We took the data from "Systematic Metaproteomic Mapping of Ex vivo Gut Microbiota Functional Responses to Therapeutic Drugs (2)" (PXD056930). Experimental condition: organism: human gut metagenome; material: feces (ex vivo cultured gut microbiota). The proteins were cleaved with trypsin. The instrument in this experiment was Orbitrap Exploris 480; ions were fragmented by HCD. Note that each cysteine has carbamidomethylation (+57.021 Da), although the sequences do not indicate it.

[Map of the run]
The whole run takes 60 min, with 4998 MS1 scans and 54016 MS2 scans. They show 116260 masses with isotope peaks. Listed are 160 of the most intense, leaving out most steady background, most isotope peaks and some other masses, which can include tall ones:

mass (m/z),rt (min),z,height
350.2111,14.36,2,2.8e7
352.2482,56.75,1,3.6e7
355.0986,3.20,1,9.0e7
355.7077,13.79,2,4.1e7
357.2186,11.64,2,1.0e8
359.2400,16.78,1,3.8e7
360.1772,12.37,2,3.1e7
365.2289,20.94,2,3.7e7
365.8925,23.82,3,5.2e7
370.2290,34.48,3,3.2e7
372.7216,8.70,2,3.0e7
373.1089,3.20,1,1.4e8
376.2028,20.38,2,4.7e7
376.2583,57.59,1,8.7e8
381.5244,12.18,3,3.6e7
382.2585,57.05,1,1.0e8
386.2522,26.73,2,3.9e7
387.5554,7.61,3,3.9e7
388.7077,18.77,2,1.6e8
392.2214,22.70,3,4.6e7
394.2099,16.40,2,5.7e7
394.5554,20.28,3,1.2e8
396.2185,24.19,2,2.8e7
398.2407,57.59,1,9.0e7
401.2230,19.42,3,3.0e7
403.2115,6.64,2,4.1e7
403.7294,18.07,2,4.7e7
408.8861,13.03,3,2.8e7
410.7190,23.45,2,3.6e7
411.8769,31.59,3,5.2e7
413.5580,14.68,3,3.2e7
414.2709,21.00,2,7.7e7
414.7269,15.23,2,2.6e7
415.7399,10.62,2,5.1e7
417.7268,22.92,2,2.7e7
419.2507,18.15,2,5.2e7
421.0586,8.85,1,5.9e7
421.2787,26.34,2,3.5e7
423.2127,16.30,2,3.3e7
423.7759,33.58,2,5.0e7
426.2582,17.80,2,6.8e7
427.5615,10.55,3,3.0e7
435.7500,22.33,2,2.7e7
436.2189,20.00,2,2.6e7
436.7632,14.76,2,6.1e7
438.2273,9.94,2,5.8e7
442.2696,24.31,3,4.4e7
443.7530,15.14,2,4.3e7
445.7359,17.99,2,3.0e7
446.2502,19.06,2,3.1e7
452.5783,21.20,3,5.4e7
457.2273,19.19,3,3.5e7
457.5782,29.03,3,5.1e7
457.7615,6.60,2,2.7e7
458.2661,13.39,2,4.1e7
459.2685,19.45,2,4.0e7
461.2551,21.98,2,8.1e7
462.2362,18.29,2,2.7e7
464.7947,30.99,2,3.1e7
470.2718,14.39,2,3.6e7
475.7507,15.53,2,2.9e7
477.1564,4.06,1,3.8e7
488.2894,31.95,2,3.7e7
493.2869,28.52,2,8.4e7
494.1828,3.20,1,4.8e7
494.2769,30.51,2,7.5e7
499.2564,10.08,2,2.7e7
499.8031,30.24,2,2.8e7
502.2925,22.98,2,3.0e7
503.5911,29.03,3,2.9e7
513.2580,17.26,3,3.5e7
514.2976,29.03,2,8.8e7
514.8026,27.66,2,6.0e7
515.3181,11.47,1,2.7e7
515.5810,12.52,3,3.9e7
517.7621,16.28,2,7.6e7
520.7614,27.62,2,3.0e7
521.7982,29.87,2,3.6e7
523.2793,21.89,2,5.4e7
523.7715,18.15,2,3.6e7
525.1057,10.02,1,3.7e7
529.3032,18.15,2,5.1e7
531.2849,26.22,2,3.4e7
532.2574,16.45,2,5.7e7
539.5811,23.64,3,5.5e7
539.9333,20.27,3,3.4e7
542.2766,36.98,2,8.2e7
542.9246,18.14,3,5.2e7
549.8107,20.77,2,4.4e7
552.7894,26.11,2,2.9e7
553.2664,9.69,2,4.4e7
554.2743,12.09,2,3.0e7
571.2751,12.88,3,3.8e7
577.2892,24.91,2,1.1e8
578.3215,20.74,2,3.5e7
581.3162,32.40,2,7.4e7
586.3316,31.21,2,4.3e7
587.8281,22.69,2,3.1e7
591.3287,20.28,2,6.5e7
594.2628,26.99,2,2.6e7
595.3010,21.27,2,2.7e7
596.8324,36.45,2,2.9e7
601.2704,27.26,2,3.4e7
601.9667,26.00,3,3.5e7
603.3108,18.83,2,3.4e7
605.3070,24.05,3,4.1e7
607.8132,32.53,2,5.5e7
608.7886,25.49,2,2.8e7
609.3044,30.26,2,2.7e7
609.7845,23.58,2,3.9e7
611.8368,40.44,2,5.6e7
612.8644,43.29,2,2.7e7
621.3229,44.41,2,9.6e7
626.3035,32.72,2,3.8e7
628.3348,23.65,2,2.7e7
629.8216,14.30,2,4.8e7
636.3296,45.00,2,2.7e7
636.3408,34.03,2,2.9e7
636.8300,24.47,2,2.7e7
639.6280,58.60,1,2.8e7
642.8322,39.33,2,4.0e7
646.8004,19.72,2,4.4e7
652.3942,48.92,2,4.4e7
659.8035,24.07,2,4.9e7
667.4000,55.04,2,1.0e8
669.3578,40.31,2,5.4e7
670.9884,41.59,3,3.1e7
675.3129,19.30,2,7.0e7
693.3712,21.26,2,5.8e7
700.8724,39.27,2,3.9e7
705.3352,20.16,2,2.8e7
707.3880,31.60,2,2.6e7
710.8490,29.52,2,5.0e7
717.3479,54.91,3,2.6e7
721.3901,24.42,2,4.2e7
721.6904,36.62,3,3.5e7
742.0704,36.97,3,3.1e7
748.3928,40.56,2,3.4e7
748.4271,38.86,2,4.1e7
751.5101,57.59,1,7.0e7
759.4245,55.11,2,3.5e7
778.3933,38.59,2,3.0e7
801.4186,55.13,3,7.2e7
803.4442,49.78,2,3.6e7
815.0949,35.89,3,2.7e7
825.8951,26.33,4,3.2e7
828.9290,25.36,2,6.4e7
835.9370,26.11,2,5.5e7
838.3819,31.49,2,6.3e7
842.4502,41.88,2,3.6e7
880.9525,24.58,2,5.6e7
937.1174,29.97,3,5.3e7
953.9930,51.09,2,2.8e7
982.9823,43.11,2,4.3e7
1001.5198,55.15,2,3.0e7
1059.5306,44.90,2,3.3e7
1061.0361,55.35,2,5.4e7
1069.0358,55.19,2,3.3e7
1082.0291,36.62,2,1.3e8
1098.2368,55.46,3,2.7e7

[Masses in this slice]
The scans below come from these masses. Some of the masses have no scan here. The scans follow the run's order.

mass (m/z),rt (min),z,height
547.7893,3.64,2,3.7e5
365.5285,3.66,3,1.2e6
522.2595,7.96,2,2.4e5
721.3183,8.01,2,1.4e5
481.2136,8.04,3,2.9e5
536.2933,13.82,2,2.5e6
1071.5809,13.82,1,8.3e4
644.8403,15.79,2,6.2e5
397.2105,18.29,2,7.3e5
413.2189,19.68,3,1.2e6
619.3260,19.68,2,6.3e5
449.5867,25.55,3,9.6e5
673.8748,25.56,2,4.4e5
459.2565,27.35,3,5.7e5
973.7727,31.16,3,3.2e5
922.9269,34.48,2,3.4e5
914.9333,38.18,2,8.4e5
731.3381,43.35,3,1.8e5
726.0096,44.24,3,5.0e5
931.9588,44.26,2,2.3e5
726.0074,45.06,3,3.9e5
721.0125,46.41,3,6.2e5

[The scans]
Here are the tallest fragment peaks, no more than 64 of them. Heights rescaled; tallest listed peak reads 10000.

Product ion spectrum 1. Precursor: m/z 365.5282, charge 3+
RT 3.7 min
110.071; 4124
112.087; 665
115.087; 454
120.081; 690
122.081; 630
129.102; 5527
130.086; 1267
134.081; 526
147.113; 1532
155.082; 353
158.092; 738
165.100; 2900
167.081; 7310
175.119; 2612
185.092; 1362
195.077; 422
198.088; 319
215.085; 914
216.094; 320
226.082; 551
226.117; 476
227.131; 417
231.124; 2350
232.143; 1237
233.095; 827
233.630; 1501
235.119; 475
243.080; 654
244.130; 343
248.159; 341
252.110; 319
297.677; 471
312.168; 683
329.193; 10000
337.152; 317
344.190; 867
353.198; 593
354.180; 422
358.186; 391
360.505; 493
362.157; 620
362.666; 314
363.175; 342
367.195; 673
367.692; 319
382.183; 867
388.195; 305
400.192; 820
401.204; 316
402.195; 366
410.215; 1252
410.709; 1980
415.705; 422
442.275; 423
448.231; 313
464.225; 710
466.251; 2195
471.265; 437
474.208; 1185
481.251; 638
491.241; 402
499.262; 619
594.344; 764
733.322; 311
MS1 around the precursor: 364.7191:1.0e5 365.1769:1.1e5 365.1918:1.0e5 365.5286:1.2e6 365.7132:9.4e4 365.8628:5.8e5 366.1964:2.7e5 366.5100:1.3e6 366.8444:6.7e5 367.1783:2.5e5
Peak assignments: 110.071 (imm. H), 112.087 (imm. R-NH3), 129.102 (y1-H2O), 130.086 (y1-NH3), 147.113 (y1), 216.094 (a2), 226.082 (b2-H2O), 248.159 (y2), 344.190 (y3-H2O), 358.186 (b6-H2O^2), 367.195 (b6^2), 382.183 (b3-H2O), 400.192 (b3), 415.705 (b7-NH3^2), 471.265 (a4), 481.251 (b4-H2O), 499.262 (b4)
Best candidate: ENRVPHNTK (prob. 99%)

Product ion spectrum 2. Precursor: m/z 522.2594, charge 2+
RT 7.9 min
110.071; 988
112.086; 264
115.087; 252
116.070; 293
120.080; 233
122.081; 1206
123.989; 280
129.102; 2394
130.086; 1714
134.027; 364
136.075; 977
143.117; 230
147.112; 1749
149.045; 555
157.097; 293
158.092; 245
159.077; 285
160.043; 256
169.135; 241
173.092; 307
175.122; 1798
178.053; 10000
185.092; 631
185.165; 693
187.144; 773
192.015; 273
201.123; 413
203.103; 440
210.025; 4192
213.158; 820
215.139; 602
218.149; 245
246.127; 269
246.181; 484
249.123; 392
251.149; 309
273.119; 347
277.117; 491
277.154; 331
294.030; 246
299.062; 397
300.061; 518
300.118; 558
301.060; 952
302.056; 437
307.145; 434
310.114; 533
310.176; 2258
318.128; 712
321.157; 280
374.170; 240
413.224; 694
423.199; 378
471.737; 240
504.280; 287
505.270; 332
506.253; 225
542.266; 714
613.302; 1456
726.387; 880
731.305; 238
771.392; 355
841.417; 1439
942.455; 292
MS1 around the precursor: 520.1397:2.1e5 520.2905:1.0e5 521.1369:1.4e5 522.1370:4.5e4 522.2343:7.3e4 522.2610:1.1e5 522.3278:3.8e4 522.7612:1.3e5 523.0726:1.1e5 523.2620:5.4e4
Peak assignments: 110.071 (imm. H), 112.086 (imm. R-NH3), 158.092 (y1-NH3), 175.122 (y1), 185.092 (b2-H2O), 203.103 (b2), 300.118 (b3-H2O), 318.128 (b3), 413.224 (y3), 471.737 (y8^2), 542.266 (y4), 613.302 (y5), 726.387 (y6), 841.417 (y7), 942.455 (y8)
Best candidate: TTDLAEHTR (prob. 99%)

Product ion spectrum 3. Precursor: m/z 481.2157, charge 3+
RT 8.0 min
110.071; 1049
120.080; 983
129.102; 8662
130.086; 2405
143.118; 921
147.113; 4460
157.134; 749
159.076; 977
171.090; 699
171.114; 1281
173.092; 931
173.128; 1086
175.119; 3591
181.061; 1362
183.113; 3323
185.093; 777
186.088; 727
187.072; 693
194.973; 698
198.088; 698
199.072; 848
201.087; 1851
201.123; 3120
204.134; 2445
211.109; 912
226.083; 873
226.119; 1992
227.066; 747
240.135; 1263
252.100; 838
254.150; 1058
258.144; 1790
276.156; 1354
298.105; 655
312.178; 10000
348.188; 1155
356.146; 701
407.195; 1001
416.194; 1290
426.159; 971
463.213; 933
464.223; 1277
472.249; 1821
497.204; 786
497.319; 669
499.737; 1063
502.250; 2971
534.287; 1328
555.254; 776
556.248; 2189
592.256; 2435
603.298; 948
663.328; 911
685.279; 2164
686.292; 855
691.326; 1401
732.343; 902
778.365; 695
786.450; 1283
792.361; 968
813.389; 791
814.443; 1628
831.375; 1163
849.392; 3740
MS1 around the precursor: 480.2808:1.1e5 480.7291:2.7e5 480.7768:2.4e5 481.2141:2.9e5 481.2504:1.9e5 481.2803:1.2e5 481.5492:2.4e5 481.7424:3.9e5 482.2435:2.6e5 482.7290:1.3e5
Peak assignments: 110.071 (imm. H), 175.119 (y1), 226.083 (b2-H2O), 227.066 (b2-NH3), 298.105 (b3-NH3), 312.178 (y2), 407.195 (y6^2), 426.159 (b4-H2O), 464.223 (y7^2), 497.204 (b5-H2O), 499.737 (y8^2), 555.254 (y9-H2O^2), 556.248 (y4), 685.279 (y5), 813.389 (y6)
Best candidate: QDAEANKEEDHR (prob. 99%)

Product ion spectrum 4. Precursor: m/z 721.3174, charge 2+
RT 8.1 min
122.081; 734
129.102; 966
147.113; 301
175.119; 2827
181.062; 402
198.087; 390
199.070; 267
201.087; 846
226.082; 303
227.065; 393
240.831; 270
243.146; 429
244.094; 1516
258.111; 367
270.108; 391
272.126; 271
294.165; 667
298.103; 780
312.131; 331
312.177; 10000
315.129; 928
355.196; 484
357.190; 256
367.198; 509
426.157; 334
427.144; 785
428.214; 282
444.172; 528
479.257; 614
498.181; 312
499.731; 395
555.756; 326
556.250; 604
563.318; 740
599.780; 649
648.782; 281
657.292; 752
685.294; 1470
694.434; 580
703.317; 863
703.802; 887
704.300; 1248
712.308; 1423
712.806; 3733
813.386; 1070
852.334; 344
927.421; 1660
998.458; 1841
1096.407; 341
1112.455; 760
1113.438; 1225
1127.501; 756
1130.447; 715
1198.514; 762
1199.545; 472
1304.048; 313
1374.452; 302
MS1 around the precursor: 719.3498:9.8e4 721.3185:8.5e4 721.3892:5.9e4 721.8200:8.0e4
The same neutral mass as scan 3, at another charge and at about the same time. Shared peaks include that scan's y1, y2, y4, y5, y6 and y8^2.
Peak assignments: 175.119 (y1), 201.087 (int(AE)), 226.082 (b2-H2O), 227.065 (b2-NH3), 243.146 (int(NK)), 244.094 (b2), 272.126 (int(AEA)), 294.165 (y2-H2O), 298.103 (b3-NH3), 312.177 (y2), 315.129 (b3), 426.157 (b4-H2O), 427.144 (b4-NH3), 444.172 (b4), 498.181 (b5-NH3), 499.731 (y8^2), 556.250 (y4), 599.780 (y10^2), 648.782 (y11-NH3^2), 657.292 (y11^2), 685.294 (y5), 712.308 (prec-H2O^2), 712.806 (prec-NH3^2), 813.386 (y6), 927.421 (y7), 998.458 (y8), 1112.455 (b10-H2O), 1113.438 (b10-NH3), 1127.501 (y9), 1130.447 (b10)
Best candidate: QDAEANKEEDHR (prob. 99%)

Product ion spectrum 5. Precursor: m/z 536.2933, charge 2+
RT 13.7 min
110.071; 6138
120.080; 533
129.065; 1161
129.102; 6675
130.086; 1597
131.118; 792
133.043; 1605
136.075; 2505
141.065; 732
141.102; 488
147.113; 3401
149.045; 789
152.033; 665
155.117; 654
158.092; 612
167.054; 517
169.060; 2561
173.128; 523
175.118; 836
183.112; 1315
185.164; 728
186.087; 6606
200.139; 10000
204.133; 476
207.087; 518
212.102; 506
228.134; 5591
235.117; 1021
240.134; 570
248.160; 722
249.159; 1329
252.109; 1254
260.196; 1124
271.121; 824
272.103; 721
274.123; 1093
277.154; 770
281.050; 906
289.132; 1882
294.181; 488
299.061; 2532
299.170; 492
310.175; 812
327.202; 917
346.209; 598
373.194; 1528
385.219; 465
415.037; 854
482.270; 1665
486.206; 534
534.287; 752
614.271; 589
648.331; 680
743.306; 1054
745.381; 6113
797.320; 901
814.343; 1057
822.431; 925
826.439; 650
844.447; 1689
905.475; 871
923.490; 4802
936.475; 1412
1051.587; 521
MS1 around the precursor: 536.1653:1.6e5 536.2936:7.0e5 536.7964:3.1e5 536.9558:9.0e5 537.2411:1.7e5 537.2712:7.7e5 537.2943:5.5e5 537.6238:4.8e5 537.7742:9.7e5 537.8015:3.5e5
Peak assignments: 129.102 (y1-H2O), 130.086 (y1-NH3), 147.113 (y1), 200.139 (a2), 228.134 (b2), 310.175 (b3-NH3), 327.202 (b3), 346.209 (y4), 373.194 (y8^2), 534.287 (y6), 648.331 (y7), 745.381 (y8), 826.439 (y9-H2O), 844.447 (y9)
Best candidate: NIVPNSTGAAK (prob. 99%)

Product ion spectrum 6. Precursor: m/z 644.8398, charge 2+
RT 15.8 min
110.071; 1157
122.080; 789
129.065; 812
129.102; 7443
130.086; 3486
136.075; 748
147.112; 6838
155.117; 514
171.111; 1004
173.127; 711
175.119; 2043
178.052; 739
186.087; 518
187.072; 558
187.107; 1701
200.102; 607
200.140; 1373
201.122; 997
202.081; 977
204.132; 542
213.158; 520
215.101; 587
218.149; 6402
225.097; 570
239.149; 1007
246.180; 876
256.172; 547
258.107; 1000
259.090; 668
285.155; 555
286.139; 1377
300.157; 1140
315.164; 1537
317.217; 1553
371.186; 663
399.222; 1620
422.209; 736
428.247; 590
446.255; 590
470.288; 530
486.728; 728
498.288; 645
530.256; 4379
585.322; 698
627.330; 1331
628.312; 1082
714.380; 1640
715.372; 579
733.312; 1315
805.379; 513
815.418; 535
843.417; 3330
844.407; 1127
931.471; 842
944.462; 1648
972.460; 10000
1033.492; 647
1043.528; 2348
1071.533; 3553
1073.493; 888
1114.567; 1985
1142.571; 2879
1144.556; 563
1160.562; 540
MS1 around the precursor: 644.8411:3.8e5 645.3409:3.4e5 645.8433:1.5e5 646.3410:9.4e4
Peak assignments: 129.102 (y1-H2O), 130.086 (y1-NH3), 147.112 (y1), 171.111 (int(VA)), 200.140 (y2-H2O), 201.122 (y2-NH3), 218.149 (y2), 239.149 (b2-NH3), 256.172 (b2), 259.090 (int(EE)), 300.157 (int(EVA)), 317.217 (y3), 422.209 (b7^2), 428.247 (y4-H2O), 446.255 (y4), 486.728 (b8^2), 714.380 (b6), 805.379 (y7), 815.418 (a7), 843.417 (b7), 944.462 (a8), 972.460 (b8), 1033.492 (y9), 1043.528 (a9), 1071.533 (b9), 1114.567 (a10), 1142.571 (b10)
Best candidate: VRDLTEEEVAK (prob. 90%)

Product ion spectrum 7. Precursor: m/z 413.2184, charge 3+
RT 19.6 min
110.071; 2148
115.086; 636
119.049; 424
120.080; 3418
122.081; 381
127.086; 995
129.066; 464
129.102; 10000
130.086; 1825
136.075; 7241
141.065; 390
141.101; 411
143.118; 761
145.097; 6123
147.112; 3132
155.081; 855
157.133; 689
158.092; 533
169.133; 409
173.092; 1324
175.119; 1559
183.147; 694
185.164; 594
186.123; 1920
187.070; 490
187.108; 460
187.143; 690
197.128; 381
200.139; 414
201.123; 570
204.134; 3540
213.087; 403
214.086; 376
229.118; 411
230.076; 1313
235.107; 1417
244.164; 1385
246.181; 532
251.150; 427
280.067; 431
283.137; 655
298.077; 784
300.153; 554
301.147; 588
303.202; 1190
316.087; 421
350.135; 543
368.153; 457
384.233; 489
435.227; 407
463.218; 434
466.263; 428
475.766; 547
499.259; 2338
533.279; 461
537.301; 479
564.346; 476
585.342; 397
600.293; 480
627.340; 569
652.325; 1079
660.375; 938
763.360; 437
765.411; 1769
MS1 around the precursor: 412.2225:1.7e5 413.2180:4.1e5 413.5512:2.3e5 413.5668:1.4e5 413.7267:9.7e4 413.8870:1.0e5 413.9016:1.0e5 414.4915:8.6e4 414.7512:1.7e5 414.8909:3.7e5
Peak assignments: 129.102 (y1-H2O), 130.086 (y1-NH3), 136.075 (imm. Y), 145.097 (a2), 147.112 (y1), 155.081 (b2-H2O), 173.092 (b2), 186.123 (y2-H2O), 187.108 (y2-NH3), 204.134 (y2), 300.153 (int(LDA)), 301.147 (int(DGK)), 303.202 (y3), 350.135 (int(DAY)), 463.218 (int(LDAY)), 466.263 (y4), 475.766 (y9^2), 533.279 (y10^2), 537.301 (y5), 652.325 (y6), 765.411 (y7)
Best candidate: TADGKLDAYVGK (prob. 99%)

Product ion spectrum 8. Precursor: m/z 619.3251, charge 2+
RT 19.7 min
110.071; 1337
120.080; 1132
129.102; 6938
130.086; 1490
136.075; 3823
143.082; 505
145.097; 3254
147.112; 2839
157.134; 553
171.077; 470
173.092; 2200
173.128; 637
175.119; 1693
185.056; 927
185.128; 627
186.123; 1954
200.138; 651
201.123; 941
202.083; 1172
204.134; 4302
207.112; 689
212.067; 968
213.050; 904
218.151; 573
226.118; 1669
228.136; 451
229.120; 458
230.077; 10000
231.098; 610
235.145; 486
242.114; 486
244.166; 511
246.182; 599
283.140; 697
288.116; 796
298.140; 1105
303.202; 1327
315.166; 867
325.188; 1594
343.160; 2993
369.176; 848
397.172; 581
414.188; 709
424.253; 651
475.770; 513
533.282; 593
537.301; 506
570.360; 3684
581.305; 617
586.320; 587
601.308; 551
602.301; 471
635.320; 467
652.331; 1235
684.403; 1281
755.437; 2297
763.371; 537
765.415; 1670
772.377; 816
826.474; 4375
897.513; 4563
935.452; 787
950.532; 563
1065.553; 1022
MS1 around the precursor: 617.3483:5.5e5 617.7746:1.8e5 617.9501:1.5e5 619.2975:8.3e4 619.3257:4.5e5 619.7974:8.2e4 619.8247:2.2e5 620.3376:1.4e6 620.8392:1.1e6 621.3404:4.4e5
The same neutral mass as scan 7, in a different charge state and at about the same time. Recurring here: scan 7's y1, y2, y3, y5, y6, y7, y9^2 and y10^2.
Peak assignments: 129.102 (y1-H2O), 130.086 (y1-NH3), 136.075 (imm. Y), 145.097 (a2), 147.112 (y1), 173.092 (b2), 186.123 (y2-H2O), 204.134 (y2), 288.116 (b3), 303.202 (y3), 475.770 (y9^2), 533.282 (y10^2), 537.301 (y5), 586.320 (b6), 652.331 (y6), 765.415 (y7), 772.377 (b8), 935.452 (b9), 950.532 (y9), 1065.553 (y10)
Best candidate: TADGKLDAYVGK (prob. 99%)

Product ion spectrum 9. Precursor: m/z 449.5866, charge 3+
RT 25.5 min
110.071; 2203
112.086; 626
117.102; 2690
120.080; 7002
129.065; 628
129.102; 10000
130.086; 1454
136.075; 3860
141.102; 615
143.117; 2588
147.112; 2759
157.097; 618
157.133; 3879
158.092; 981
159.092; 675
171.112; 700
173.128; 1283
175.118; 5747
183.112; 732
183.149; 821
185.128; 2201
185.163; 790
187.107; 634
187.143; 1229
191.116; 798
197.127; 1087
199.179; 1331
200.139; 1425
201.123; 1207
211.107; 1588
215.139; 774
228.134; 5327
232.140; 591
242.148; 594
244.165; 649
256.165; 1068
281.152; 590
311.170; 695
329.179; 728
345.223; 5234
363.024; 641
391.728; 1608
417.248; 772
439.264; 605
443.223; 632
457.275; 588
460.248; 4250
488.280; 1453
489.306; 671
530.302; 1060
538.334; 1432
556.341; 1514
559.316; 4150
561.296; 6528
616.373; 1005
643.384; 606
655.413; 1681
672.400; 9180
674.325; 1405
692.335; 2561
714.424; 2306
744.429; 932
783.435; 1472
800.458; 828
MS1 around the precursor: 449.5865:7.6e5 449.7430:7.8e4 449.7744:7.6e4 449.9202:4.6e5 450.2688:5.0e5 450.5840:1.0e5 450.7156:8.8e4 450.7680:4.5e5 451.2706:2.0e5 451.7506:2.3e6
Peak assignments: 112.086 (imm. R-NH3), 158.092 (y1-NH3), 175.118 (y1), 228.134 (int(GGL)), 281.152 (y5^2), 329.179 (int(GGLT)), 345.223 (y3), 443.223 (y4-NH3), 460.248 (y4), 538.334 (b6-H2O), 556.341 (b6), 561.296 (y5), 655.413 (b7), 674.325 (y6-H2O), 692.335 (y6)
Best candidate: VKGGLTVMTN(deam)GIR (prob. 98%)

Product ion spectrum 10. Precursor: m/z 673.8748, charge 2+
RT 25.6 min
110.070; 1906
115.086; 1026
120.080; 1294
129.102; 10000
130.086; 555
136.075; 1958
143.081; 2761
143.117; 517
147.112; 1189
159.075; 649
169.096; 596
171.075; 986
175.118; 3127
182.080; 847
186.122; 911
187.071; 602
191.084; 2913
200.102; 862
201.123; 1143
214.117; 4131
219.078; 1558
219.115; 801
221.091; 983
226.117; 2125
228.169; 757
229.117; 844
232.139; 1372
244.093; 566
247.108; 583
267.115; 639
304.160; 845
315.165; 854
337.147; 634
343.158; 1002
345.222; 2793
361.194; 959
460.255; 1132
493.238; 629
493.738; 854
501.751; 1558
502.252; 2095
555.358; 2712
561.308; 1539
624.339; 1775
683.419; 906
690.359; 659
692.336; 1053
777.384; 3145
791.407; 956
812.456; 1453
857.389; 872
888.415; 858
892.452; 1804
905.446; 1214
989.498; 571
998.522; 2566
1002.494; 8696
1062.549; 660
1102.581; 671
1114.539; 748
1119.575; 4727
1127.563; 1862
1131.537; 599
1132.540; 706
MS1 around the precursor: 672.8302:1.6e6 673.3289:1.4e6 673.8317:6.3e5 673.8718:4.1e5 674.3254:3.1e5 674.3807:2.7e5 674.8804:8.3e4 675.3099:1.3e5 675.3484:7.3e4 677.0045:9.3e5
Same neutral mass as scan 9, at another charge and at about the same time. Recurring here: that scan's y1, y3, y4 and y6.
Peak assignments: 175.118 (y1), 228.169 (b2), 345.222 (y3), 460.255 (y4), 624.339 (y12^2), 692.336 (y6), 791.407 (y7), 892.452 (y8), 1062.549 (y10), 1119.575 (y11)
Best candidate: VKGGLTVMTN(deam)GIR (prob. 98%)

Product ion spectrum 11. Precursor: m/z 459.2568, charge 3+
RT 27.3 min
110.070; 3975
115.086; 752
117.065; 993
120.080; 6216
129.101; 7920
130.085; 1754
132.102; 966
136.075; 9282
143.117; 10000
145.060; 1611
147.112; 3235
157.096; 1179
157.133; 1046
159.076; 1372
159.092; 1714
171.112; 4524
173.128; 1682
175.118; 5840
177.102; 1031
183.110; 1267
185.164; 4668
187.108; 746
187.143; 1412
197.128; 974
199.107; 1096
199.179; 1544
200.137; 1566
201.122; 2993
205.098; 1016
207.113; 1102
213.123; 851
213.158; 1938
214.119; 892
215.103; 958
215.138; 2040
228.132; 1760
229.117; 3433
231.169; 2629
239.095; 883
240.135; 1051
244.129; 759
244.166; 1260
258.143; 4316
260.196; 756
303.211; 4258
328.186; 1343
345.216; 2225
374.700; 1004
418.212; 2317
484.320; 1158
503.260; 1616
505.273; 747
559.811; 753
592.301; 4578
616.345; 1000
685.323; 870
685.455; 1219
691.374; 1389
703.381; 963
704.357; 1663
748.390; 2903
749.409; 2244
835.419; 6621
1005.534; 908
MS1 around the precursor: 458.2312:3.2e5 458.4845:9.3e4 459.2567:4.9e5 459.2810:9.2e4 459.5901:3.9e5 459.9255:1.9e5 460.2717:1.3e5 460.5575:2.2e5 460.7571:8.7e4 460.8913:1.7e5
Peak assignments: 117.065 (a2), 145.060 (b2), 175.118 (y1), 240.135 (b3-H2O), 244.129 (y4-H2O^2), 258.143 (b3), 303.211 (y2), 374.700 (y7^2), 418.212 (y8^2), 503.260 (y10^2), 505.273 (y4), 559.811 (y11^2), 592.301 (y5), 616.345 (y12^2), 691.374 (y6), 748.390 (y7), 835.419 (y8), 1005.534 (y10)
Best candidate: SGLLGISGVSSDKR (prob. 99%)

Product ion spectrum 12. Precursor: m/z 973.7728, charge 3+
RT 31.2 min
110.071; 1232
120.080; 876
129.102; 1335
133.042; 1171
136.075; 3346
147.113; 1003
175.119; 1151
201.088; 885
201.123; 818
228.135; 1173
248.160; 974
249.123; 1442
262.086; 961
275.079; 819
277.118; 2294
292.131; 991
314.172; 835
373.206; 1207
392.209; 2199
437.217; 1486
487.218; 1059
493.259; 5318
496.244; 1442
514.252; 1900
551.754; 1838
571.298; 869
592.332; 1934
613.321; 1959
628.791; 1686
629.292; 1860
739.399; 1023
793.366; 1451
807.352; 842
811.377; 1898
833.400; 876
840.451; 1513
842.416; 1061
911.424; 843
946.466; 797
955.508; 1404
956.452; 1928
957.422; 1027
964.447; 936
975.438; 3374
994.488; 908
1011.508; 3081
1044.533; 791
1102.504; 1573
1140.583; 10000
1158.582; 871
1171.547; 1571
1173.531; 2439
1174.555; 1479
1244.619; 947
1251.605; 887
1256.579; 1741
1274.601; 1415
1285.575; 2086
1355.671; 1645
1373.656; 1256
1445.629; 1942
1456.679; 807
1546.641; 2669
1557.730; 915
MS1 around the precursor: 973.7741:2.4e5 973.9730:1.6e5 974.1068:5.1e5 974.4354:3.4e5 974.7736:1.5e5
Peak assignments: 110.071 (imm. H), 120.080 (imm. F), 129.102 (y1-H2O), 133.042 (imm. C(cam)), 136.075 (imm. Y), 147.113 (y1), 201.123 (int(TV)), 248.160 (y2), 249.123 (int(TF)), 262.086 (int(TC)), 275.079 (int(CN)), 292.131 (int(YQ)), 373.206 (int(ATVT)), 392.209 (y4), 437.217 (b4), 493.259 (y5), 551.754 (b9^2), 592.332 (y6), 628.791 (b11-H2O^2), 629.292 (b11-NH3^2), 739.399 (y7), 793.366 (b7-H2O), 811.377 (b7), 840.451 (y8), 957.422 (b8-NH3), 964.447 (y18-H2O^2), 994.488 (y10-NH3), 1011.508 (y10), 1102.504 (b9), 1171.547 (y11), 1173.531 (b10), 1256.579 (b11-H2O), 1274.601 (b11), 1285.575 (y12), 1373.656 (b12), 1445.629 (y13), 1456.679 (b13-H2O), 1546.641 (y14)
Best candidate: EGIHPNYYQATVTCNCGNTFVTGSTK (prob. 99%)

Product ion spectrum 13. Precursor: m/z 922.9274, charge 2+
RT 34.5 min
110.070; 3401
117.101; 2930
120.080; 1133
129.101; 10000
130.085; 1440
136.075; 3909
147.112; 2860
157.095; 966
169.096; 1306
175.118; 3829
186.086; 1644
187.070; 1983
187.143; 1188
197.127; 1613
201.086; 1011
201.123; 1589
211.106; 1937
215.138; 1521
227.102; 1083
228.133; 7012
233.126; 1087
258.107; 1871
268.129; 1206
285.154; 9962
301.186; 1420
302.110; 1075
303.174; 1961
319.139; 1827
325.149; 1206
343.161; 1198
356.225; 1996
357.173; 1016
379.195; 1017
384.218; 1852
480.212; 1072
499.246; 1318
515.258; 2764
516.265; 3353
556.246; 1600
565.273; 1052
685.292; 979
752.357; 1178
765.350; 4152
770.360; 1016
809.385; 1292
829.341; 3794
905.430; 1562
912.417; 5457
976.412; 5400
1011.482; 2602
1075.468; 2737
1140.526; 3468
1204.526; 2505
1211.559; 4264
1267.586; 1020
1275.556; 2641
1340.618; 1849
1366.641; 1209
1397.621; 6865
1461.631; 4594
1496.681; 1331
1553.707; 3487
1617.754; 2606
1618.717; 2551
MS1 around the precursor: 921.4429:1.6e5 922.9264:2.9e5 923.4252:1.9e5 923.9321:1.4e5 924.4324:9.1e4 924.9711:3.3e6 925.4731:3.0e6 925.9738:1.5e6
Peak assignments: 120.080 (imm. F), 136.075 (imm. Y), 175.118 (y1), 211.106 (b2-NH3), 228.133 (b2), 258.107 (int(GEA)), 268.129 (b3-NH3), 285.154 (b3), 343.161 (int(GVGE)), 356.225 (a4), 357.173 (int(VGEA)), 384.218 (b4), 556.246 (y4), 685.292 (y5), 752.357 (b8-H2O), 765.350 (y7-CH4SO), 770.360 (b8), 829.341 (y7), 912.417 (y8-CH4SO), 976.412 (y8), 1011.482 (y9-CH4SO), 1075.468 (y9), 1140.526 (y10-CH4SO), 1204.526 (y10), 1211.559 (y11-CH4SO), 1275.556 (y11), 1397.621 (y13-CH4SO), 1461.631 (y13), 1496.681 (y14-CH4SO), 1553.707 (y15-CH4SO)
Best candidate: VQGVGEAEVFGSEYAM(ox)R (prob. 99%)

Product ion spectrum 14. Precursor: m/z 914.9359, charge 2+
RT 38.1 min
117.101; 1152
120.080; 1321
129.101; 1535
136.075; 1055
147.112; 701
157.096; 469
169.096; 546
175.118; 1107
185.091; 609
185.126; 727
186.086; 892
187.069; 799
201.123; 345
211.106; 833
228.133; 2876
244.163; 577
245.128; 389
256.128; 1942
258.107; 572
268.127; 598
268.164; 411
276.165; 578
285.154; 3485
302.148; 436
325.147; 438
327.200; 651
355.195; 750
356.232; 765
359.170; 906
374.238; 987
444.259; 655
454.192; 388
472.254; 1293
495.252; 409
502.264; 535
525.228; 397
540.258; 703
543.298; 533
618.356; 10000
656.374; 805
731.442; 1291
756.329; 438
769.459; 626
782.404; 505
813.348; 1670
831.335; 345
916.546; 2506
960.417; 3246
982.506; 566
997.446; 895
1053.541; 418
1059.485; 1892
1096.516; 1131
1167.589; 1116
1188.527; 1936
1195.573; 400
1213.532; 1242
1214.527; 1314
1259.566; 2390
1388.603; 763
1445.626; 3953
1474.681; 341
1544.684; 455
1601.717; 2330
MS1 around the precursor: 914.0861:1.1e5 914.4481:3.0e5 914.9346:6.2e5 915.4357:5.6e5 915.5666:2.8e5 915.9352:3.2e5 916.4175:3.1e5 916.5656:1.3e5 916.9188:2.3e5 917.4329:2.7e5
Relative to scan 13, the neutral mass is about 15.98 Da lighter. Shared peaks include scan 13's b2, b3 and y1. Moved by the same mass: that scan's y4 to 540.258, y7 to 813.348, y8 to 960.417, y9 to 1059.485, y10 to 1188.527.
Peak assignments: 120.080 (imm. F), 129.101 (int(GV-CO)), 136.075 (imm. Y), 157.096 (int(GV)), 175.118 (y1), 186.086 (int(QG)), 187.069 (int(GE)), 211.106 (b2-NH3), 228.133 (b2), 258.107 (int(GEA)), 268.127 (b3-NH3), 285.154 (b3), 540.258 (y4), 756.329 (y6), 813.348 (y7), 960.417 (y8), 1059.485 (y9), 1188.527 (y10), 1259.566 (y11), 1388.603 (y12), 1445.626 (y13), 1544.684 (y14), 1601.717 (y15)
Best candidate: VQGVGEAEVFGSEYAMR (prob. 90%)

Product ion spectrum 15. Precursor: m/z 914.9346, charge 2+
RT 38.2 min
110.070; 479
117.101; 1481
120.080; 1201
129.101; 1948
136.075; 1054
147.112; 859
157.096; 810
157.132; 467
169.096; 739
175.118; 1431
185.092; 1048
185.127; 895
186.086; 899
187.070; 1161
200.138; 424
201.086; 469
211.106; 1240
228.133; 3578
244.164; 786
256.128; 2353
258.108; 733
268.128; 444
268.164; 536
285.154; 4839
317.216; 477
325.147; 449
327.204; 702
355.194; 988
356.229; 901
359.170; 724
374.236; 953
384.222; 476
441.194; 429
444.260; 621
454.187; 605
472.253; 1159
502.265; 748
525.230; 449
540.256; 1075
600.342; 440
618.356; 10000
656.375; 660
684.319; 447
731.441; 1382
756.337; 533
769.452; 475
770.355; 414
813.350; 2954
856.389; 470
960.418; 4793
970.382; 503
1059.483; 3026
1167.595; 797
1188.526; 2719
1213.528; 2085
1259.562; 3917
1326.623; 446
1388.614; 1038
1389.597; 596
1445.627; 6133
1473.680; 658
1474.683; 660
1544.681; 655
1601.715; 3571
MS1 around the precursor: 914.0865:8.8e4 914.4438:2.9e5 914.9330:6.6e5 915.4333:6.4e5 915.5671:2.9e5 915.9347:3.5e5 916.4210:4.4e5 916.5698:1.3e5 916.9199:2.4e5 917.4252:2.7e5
Same precursor as scan 14 and at about the same time. The peaks in common include that scan's y8, y9, y10, y11, y12, y13, y14 and y15.
Peak assignments: 120.080 (imm. F), 129.101 (int(GV-CO)), 136.075 (imm. Y), 157.096 (int(GV)), 175.118 (y1), 186.086 (int(QG)), 187.070 (int(GE)), 200.138 (a2), 201.086 (int(EA)), 211.106 (b2-NH3), 228.133 (b2), 258.108 (int(GEA)), 268.128 (b3-NH3), 285.154 (b3), 356.229 (a4), 384.222 (b4), 540.256 (y4), 770.355 (b8), 813.350 (y7), 856.389 (y16-H2O^2), 960.418 (y8), 1059.483 (y9), 1188.526 (y10), 1259.562 (y11), 1388.614 (y12), 1445.627 (y13), 1544.681 (y14), 1601.715 (y15)
Best candidate: VQGVGEAEVFGSEYAMR (prob. 99%)

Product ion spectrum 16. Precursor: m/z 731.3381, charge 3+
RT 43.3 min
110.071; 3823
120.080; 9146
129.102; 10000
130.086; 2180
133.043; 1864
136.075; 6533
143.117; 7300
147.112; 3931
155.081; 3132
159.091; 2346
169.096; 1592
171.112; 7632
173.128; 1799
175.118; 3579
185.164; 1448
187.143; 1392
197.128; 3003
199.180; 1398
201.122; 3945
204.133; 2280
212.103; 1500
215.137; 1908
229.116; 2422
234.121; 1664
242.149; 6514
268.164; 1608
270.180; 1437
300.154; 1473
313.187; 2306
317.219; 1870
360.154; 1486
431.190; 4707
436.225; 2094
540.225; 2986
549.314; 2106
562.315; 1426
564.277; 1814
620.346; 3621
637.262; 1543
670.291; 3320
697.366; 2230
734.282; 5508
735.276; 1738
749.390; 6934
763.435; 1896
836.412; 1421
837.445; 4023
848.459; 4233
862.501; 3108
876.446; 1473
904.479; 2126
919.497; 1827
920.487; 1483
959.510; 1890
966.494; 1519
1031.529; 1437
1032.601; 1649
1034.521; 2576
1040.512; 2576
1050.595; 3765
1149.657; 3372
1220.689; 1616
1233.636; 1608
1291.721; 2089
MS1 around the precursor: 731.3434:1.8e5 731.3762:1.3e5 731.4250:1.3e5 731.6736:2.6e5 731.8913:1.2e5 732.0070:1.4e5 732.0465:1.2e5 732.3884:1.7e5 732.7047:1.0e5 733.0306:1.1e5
Peak assignments: 120.080 (imm. F), 175.118 (y1), 300.154 (int(AVE)), 436.225 (y3), 540.225 (int(PPTED)), 549.314 (y4), 620.346 (y5), 637.262 (b11^2), 670.291 (b6-CH4SO), 749.390 (y6), 848.459 (y7), 919.497 (y8), 1034.521 (y9)
Best candidate: M(ox)M(ox)RPGEPPTEDAVEALFNR (prob. 98%)

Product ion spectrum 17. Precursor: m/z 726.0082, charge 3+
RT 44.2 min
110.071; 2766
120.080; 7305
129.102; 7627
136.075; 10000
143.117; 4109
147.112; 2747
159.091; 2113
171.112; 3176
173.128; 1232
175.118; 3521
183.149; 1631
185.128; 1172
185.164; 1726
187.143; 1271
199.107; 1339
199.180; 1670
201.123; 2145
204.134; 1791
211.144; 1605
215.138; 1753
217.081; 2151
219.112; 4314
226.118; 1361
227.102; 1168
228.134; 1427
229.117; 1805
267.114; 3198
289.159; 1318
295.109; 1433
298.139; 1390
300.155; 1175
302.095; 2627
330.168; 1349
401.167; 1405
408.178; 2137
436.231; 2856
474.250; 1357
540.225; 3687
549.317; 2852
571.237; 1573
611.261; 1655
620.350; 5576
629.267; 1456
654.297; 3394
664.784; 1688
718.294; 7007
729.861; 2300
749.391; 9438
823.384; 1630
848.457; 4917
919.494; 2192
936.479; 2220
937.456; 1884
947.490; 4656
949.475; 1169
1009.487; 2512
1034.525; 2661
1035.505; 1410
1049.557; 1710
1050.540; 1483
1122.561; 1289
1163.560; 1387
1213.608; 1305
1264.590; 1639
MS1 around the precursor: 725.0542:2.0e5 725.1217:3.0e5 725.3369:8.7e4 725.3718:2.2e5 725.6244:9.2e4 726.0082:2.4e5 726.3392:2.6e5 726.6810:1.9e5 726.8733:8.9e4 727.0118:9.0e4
Compared with scan 16, the neutral mass is about 15.99 Da lighter. The peaks in common include that scan's y1, y3, y4, y5, y6, y7, y8 and y9. Moved by the same mass, divided by the ion's charge: that scan's b11^2 to 629.267.
Peak assignments: 120.080 (imm. F), 175.118 (y1), 289.159 (y2), 300.155 (int(AVE)), 408.178 (b7^2), 436.231 (y3), 540.225 (int(PPTED)), 549.317 (y4), 571.237 (b5-H2O), 611.261 (int(PPTEDA)), 620.350 (y5), 629.267 (b11^2), 654.297 (b6-CH4SO), 664.784 (b12^2), 718.294 (b6), 729.861 (y13^2), 749.391 (y6), 848.457 (y7), 919.494 (y8), 949.475 (y17^2), 1034.525 (y9), 1163.560 (y10)
Best candidate: M(ox)MRPGEPPTEDAVEALFNR (prob. 55%); alternatively MM(ox)RPGEPPTEDAVEALFNR (prob. 45%)

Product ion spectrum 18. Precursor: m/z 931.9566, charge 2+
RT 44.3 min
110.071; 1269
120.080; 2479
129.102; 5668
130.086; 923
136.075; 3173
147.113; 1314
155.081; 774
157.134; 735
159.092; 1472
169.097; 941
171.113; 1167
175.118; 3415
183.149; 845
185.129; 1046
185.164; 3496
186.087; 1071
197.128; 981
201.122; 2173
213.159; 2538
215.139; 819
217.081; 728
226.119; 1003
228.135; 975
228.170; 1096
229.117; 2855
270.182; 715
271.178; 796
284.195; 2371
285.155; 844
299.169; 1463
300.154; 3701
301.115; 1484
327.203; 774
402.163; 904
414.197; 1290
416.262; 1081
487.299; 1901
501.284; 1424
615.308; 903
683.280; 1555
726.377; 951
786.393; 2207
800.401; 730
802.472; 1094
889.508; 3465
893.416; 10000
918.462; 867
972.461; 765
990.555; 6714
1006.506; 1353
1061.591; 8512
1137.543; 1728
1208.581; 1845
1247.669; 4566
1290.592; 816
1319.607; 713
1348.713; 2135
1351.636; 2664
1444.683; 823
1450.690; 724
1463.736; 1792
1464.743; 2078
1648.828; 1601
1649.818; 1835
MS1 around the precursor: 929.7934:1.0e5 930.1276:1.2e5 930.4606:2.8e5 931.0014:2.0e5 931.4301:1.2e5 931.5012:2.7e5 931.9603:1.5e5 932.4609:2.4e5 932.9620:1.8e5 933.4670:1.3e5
Peak assignments: 129.102 (y1-H2O), 130.086 (y1-NH3), 147.113 (y1), 201.122 (a2), 229.117 (b2), 299.169 (int(ALN)), 300.154 (b3), 683.280 (y6), 726.377 (b7), 893.416 (y8), 1006.506 (y9), 1137.543 (y10), 1208.581 (y11), 1319.607 (y12-NH3), 1450.690 (y13)
Best candidate: DLALNQAMIPLGSCTMK (prob. 90%)
Likely also present: VLGGADTWATSTTIAGALR (2+), giving 175.118 (y1), 213.159 (b2), 270.182 (b3), 327.203 (b4), 416.262 (y4), 487.299 (y5), 802.472 (y8), 889.508 (y9), 990.555 (y10), 1061.591 (y11), 1247.669 (y12), 1348.713 (y13), 1463.736 (y14), 1648.828 (y17)

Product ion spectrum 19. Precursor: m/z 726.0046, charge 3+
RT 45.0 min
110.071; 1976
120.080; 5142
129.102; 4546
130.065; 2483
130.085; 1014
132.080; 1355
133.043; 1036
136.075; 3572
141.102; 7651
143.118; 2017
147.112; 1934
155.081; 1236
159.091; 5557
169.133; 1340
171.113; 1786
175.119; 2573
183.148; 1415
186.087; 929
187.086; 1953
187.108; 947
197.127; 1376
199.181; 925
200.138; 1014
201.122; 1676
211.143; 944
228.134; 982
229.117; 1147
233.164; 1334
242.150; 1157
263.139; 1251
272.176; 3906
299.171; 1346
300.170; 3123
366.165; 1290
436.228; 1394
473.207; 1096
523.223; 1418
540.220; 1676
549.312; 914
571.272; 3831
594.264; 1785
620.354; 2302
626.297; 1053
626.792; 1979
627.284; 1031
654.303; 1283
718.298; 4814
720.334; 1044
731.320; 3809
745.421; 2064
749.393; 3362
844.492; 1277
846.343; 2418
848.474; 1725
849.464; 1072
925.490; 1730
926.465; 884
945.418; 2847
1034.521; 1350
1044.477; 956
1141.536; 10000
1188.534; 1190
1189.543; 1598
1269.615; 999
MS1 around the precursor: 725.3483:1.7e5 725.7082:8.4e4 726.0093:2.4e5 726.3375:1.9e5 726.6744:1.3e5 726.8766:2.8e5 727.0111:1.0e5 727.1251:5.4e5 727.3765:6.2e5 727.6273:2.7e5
Against scan 16, the neutral mass is about 16.00 Da lighter. Recurring here: that scan's y1, y3, y4, y5, y6 and y9.
Peak assignments: 120.080 (imm. F), 175.119 (y1), 436.228 (y3), 549.312 (y4), 620.354 (y5), 654.303 (b6-CH4SO), 718.298 (b6), 720.334 (prec-NH3^3), 749.393 (y6), 1034.521 (y9)
Best candidate: MM(ox)RPGEPPTEDAVEALFNR (prob. 50%); alternatively M(ox)MRPGEPPTEDAVEALFNR (prob. 40%)
Likely also present: LWTNGPIADKLQQGLQPVVDHATCSR (4+), giving 300.170 (b2), 594.264 (y5), 731.320 (y6), 945.418 (y8), 1141.536 (y10)

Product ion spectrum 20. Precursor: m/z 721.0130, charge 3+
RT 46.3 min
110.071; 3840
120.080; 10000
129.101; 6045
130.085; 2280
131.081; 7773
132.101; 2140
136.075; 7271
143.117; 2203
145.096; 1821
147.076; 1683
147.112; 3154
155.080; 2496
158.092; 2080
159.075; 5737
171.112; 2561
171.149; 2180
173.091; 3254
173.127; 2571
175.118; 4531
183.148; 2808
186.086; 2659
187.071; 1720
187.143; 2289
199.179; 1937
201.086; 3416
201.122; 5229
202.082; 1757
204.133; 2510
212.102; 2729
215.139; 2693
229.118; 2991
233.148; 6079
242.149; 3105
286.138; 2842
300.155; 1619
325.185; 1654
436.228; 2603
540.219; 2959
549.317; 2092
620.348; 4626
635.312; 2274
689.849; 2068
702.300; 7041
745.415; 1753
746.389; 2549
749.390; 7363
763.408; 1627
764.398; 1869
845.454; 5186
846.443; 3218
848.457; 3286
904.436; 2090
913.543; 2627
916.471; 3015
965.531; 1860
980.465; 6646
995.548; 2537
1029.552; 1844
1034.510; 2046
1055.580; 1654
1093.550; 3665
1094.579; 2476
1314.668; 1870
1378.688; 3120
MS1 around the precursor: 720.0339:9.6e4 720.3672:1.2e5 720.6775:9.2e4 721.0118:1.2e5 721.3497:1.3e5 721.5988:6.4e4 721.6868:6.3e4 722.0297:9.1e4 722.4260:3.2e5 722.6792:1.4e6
Peak assignments: 120.080 (imm. F), 158.092 (y1-NH3), 175.118 (y1), 286.138 (int(DAV)), 300.155 (int(AVE)), 436.228 (y3), 549.317 (y4), 620.348 (y5), 702.300 (b6), 749.390 (y6), 848.457 (y7)
Best candidate: MMRPGEPPTEDAVEALFNR isolated at M+1 (prob. 90%)

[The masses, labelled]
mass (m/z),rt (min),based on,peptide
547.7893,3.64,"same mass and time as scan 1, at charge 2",ENRVPHNTK
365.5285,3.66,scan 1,ENRVPHNTK
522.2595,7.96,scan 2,TTDLAEHTR
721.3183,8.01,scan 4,QDAEANKEEDHR
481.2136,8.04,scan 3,QDAEANKEEDHR
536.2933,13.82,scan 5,NIVPNSTGAAK
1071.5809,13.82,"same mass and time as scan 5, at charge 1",NIVPNSTGAAK
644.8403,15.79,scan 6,VRDLTEEEVAK
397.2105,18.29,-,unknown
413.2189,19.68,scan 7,TADGKLDAYVGK
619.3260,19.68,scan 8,TADGKLDAYVGK
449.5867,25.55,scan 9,VKGGLTVMTN(deam)GIR
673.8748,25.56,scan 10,VKGGLTVMTN(deam)GIR
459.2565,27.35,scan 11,SGLLGISGVSSDKR
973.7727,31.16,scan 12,EGIHPNYYQATVTCNCGNTFVTGSTK
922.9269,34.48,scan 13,VQGVGEAEVFGSEYAM(ox)R
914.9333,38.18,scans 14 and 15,VQGVGEAEVFGSEYAMR
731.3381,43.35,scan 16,M(ox)M(ox)RPGEPPTEDAVEALFNR
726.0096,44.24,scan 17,M(ox)MRPGEPPTEDAVEALFNR (site uncertain)
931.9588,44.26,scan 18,DLALNQAMIPLGSCTMK
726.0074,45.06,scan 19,MM(ox)RPGEPPTEDAVEALFNR (site uncertain)
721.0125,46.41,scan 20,MMRPGEPPTEDAVEALFNR isolated at M+1